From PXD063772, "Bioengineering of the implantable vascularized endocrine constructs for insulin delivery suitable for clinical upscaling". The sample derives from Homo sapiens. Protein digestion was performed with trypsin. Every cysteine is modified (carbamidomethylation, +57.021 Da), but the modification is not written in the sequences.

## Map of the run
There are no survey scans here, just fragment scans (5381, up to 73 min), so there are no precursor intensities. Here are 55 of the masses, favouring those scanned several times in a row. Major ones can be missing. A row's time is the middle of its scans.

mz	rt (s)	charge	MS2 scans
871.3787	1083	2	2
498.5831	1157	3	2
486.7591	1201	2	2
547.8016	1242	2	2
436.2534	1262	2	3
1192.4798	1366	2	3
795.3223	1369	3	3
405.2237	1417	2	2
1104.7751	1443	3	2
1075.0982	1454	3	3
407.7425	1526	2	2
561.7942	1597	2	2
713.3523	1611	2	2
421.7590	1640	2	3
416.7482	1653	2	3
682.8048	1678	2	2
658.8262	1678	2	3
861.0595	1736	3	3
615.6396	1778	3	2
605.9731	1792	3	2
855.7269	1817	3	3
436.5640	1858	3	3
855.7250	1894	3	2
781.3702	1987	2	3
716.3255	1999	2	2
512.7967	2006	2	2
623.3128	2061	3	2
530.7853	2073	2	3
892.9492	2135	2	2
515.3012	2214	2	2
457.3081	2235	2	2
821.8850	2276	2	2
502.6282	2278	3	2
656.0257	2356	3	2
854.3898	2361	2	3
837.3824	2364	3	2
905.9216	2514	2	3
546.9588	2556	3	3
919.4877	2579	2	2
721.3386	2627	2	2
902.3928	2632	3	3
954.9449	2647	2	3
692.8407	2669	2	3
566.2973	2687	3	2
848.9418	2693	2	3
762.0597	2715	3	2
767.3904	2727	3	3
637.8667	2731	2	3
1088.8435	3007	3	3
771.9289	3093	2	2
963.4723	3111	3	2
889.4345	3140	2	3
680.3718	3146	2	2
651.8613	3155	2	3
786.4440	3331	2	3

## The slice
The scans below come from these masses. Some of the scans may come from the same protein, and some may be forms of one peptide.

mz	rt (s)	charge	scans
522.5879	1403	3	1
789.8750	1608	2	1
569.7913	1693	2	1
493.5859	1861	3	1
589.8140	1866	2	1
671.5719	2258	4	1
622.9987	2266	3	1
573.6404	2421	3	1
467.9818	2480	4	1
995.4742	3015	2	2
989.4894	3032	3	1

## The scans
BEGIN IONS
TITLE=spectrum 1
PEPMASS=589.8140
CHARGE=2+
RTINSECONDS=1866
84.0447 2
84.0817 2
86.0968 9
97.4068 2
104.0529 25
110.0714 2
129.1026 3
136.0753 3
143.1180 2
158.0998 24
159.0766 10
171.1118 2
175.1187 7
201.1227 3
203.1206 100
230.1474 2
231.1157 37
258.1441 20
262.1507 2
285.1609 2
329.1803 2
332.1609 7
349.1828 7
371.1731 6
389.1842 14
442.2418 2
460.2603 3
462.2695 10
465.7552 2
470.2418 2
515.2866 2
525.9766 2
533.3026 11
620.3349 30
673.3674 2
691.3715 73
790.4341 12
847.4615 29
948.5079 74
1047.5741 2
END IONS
ID: MVTGVASALSSR (high, 99%)
Fragment ions:
175.12: y1
262.15: y2
349.18: y3
462.27: y4
533.30: y5
620.33: y6
691.37: y7
790.43: y8
847.46: y9
948.51: y10
1047.57: y11
231.12: b2
332.16: b3
389.18: b4
673.37: y7-H2O
465.76: y10-H2O 2+
371.17: b4-H2O
470.24: b5-H2O
203.12: a2
143.12: internal-VA-CO
159.08: internal-TG
171.11: internal-VA
201.12: internal-VT
258.14: internal-VTG
329.18: internal-TGVA
86.10: imm L/I
104.05: imm M

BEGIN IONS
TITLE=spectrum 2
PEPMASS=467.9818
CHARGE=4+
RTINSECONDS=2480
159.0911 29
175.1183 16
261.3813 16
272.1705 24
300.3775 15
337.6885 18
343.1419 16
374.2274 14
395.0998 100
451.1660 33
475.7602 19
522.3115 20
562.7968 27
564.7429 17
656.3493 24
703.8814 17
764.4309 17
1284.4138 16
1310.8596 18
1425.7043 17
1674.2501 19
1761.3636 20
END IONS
ID: NCKDNLSSWLEHLPR (fairly high, 90%)
Fragment ions:
175.12: y1
272.17: y2
522.31: y4
764.43: y6
475.76: y7 2+
562.80: y9 2+
159.09: imm W

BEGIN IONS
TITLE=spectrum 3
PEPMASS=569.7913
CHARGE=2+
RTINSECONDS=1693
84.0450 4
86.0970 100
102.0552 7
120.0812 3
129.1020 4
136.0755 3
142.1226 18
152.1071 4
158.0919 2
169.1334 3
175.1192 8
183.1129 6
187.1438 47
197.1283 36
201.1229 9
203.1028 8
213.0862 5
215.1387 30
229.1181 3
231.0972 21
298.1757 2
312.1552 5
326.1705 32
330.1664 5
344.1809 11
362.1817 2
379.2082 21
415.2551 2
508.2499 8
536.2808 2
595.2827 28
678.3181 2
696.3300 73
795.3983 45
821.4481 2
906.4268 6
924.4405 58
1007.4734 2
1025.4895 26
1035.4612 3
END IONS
ID: ITEVTSEGFR (high, 99%)
Fragment ions:
175.12: y1
379.21: y3
508.25: y4
595.28: y5
696.33: y6
795.40: y7
924.44: y8
1025.49: y9
215.14: b2
344.18: b3
158.09: y1-NH3
362.18: y3-NH3
678.32: y6-H2O
906.43: y8-H2O
1007.47: y9-H2O
197.13: b2-H2O
326.17: b3-H2O
187.14: a2
183.11: internal-VT-H2O
201.12: internal-VT
203.10: internal-TE-CO
213.09: internal-TE-H2O
229.12: internal-EV
231.10: internal-TE
312.16: internal-TEV-H2O
330.17: internal-TEV
84.05: imm E-H2O
86.10: imm L/I
102.06: imm E
120.08: imm F

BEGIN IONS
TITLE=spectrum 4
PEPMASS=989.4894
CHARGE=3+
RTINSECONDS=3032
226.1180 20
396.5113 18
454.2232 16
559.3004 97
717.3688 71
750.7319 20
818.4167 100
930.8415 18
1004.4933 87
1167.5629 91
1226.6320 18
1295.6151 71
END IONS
ID: GSPQDLVTKDITDTSIGAYWTSAPGMVR (low, 60%)
Fragment ions:
559.30: y5
717.37: y7
818.42: y8
1004.49: y9
1167.56: y10
1295.62: y12
226.12: internal-PQ

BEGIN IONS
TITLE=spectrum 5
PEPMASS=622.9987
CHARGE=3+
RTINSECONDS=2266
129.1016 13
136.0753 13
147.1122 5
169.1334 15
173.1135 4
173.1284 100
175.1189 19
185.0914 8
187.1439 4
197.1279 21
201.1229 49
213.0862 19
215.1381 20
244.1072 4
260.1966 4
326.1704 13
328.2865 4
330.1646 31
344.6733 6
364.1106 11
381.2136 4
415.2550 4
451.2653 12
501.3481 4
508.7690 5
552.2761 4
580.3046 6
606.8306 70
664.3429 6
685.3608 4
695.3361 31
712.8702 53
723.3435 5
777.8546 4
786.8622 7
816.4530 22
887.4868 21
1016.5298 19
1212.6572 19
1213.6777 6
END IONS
ID: TVEIPDPVEAGEEVKVR (high, 99%)
Fragment ions:
175.12: y1
501.35: y4
816.45: y7
887.49: y8
1016.53: y9
508.77: y9 2+
1212.66: y11
606.83: y11 2+
664.34: y12 2+
712.87: y13 2+
201.12: b2
330.16: b3
173.13: a2
169.13: internal-PV-CO
185.09: internal-PD-CO
197.13: internal-PV
213.09: internal-PD
326.17: internal-IPD

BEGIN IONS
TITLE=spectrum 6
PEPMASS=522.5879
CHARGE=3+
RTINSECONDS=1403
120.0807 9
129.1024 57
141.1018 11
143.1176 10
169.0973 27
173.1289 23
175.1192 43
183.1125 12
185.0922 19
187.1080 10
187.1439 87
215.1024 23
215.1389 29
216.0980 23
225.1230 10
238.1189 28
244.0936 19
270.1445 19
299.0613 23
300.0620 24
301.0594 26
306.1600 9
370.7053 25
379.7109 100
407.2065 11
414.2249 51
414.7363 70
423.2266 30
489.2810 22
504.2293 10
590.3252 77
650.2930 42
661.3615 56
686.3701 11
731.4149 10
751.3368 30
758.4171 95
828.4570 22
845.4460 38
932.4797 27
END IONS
ID: TLKVDEETENTMR (high, 99%)
Fragment ions:
175.12: y1
306.16: y2
407.21: y3
650.29: y5
751.34: y6
215.14: b2
686.37: b6
504.23: y4-NH3
187.14: a2
Likely also present: LSSPATLNSR (2+, m/z 523.29): y4 489.28, y5 590.33, y6 661.36, y7 758.42, y8 845.45, y9 932.48

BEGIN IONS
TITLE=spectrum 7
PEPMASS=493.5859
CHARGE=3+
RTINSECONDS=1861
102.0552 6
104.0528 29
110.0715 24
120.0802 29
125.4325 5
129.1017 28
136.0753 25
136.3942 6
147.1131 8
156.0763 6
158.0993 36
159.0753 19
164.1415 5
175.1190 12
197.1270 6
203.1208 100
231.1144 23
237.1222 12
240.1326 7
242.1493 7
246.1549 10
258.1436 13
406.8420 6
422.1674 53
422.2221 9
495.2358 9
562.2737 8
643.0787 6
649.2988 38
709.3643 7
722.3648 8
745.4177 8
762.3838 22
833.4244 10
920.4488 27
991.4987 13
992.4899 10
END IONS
Against scan 1, this peptide measures about 300.12 Da heavier. Shared peaks include that scan's b2. Shifted by that mass: scan 1's y2 to 562.27 (y4 here), y3 to 649.30 (y5 here), y4 to 762.38 (y6 here), y5 to 833.42 (y7 here), y6 to 920.45 (y8 here).
ID: MVTGVASALSSRYH (high, 99%)
Fragment ions:
156.08: y1
562.27: y4
649.30: y5
762.38: y6
833.42: y7
920.45: y8
991.50: y9
231.11: b2
203.12: a2
159.08: internal-TG
240.13: internal-VTG-H2O
258.14: internal-VTG
104.05: imm M
110.07: imm H
136.08: imm Y

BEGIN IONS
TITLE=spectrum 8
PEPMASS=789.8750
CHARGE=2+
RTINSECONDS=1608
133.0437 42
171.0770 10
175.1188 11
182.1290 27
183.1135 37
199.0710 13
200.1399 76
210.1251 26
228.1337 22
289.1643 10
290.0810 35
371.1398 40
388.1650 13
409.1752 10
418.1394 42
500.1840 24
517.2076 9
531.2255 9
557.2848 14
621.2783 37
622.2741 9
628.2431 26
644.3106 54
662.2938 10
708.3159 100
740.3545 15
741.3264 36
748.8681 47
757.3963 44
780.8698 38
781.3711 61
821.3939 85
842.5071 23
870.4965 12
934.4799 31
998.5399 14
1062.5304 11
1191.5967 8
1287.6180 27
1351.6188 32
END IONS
ID: QVCEQLISGQM[Oxidation]NR (high, 99%)
Fragment ions:
175.12: y1
289.16: y2
621.28: y5
708.32: y6
821.39: y7
934.48: y8
1062.53: y9
1191.60: y10
1351.62: y11
228.13: b2
388.17: b3
517.21: b4
644.31: y6-CH4SO
757.40: y7-CH4SO
998.54: y9-CH4SO
1287.62: y11-CH4SO
210.13: b2-H2O
371.14: b3-NH3
500.18: b4-NH3
628.24: b5-NH3
741.33: b6-NH3
200.14: a2
780.87: precursor-H2O 2+
781.37: precursor-NH3 2+
290.08: internal-CE
418.14: internal-CEQ
531.23: internal-CEQL
133.04: imm C(cam)

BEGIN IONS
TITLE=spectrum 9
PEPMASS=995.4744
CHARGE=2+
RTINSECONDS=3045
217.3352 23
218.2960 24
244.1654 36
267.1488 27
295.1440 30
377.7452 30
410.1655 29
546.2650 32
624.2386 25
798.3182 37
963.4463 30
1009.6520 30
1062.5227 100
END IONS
ID: FFDSFGNLSSASAIMGNPK (fairly high, 90%)
Fragment ions:
244.17: y2
546.27: y5
1062.52: y11
295.14: b2
410.17: b3
267.15: a2

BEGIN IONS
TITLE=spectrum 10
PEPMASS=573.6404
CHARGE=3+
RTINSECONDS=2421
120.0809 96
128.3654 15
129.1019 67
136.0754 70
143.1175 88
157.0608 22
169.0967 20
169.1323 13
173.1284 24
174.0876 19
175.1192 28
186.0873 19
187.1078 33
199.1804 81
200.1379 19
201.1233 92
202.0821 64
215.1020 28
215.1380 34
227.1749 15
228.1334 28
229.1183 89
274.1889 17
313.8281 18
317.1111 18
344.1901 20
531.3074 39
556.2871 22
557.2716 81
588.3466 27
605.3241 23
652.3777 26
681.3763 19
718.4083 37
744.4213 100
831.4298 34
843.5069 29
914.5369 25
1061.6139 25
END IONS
ID: NSDVEIFAVGVKDAVR (high, 99%)
Fragment ions:
175.12: y1
274.19: y2
588.35: y5
843.51: y8
914.54: y9
1061.61: y10
531.31: y10 2+
652.38: y12 2+
202.08: b2
317.11: b3
174.09: a2
228.13: internal-AVG
120.08: imm F

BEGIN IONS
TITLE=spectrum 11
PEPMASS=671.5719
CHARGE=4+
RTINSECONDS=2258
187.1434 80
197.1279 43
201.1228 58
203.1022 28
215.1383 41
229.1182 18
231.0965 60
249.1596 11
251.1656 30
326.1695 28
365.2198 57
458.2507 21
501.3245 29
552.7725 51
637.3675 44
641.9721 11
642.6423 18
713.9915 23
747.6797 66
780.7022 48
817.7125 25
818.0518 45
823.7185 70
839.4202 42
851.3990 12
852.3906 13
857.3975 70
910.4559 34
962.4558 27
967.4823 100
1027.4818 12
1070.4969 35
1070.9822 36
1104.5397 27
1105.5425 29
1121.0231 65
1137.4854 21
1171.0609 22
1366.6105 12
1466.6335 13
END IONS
ID: ITEVTSEGFRGTWDHGASDVSLYR (fairly high, 90%)
Fragment ions:
637.37: y5
839.42: y7
910.46: y8
967.48: y9
1104.54: y10
552.77: y10 2+
962.46: y17 2+
641.97: y17 3+
1070.50: y19 2+
713.99: y19 3+
1121.02: y20 2+
747.68: y20 3+
780.70: y21 3+
823.72: y22 3+
857.40: y23 3+
215.14: b2
851.40: y15-H2O 2+
197.13: b2-H2O
326.17: b3-H2O
187.14: a2
201.12: internal-VT
203.10: internal-TE-CO
229.12: internal-EV
231.10: internal-TE
1105.54: y10 iso1

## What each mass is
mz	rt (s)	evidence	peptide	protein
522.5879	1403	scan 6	TLKVDEETENTMR	COL12A1
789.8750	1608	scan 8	QVCEQLISGQM[Oxidation]NR	COL12A1
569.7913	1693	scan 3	ITEVTSEGFR	COL12A1
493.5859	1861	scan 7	MVTGVASALSSRYH	HBG2 (or a close relative)
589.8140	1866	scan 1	MVTGVASALSSR	HBG2 (or a close relative)
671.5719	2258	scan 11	ITEVTSEGFRGTWDHGASDVSLYR	COL12A1
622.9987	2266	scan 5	TVEIPDPVEAGEEVKVR	TGM2
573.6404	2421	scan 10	NSDVEIFAVGVKDAVR	COL12A1
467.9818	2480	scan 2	NCKDNLSSWLEHLPR	EVPL
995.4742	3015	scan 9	FFDSFGNLSSASAIMGNPK	HBG2 (or a close relative)
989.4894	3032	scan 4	GSPQDLVTKDITDTSIGAYWTSAPGMVR (uncertain)	COL12A1, if the peptide is right

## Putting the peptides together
- Scans 1, 7 and 9: 3 peptides of Hemoglobin subunit gamma-2 (HBG2, P69892). These scans cover residues 42-60 and 134-147 of its 147 residues. 1 of the peptides could also come from a close relative.
- Scans 3, 6, 8, 10 and 11: 5 peptides of Collagen alpha-1(XII) chain (COL12A1, Q99715). These scans cover residues 566-581, 1001-1013, 1663-1686 and 2910-2922 of its 3063 residues. Scan 4 may belong here too.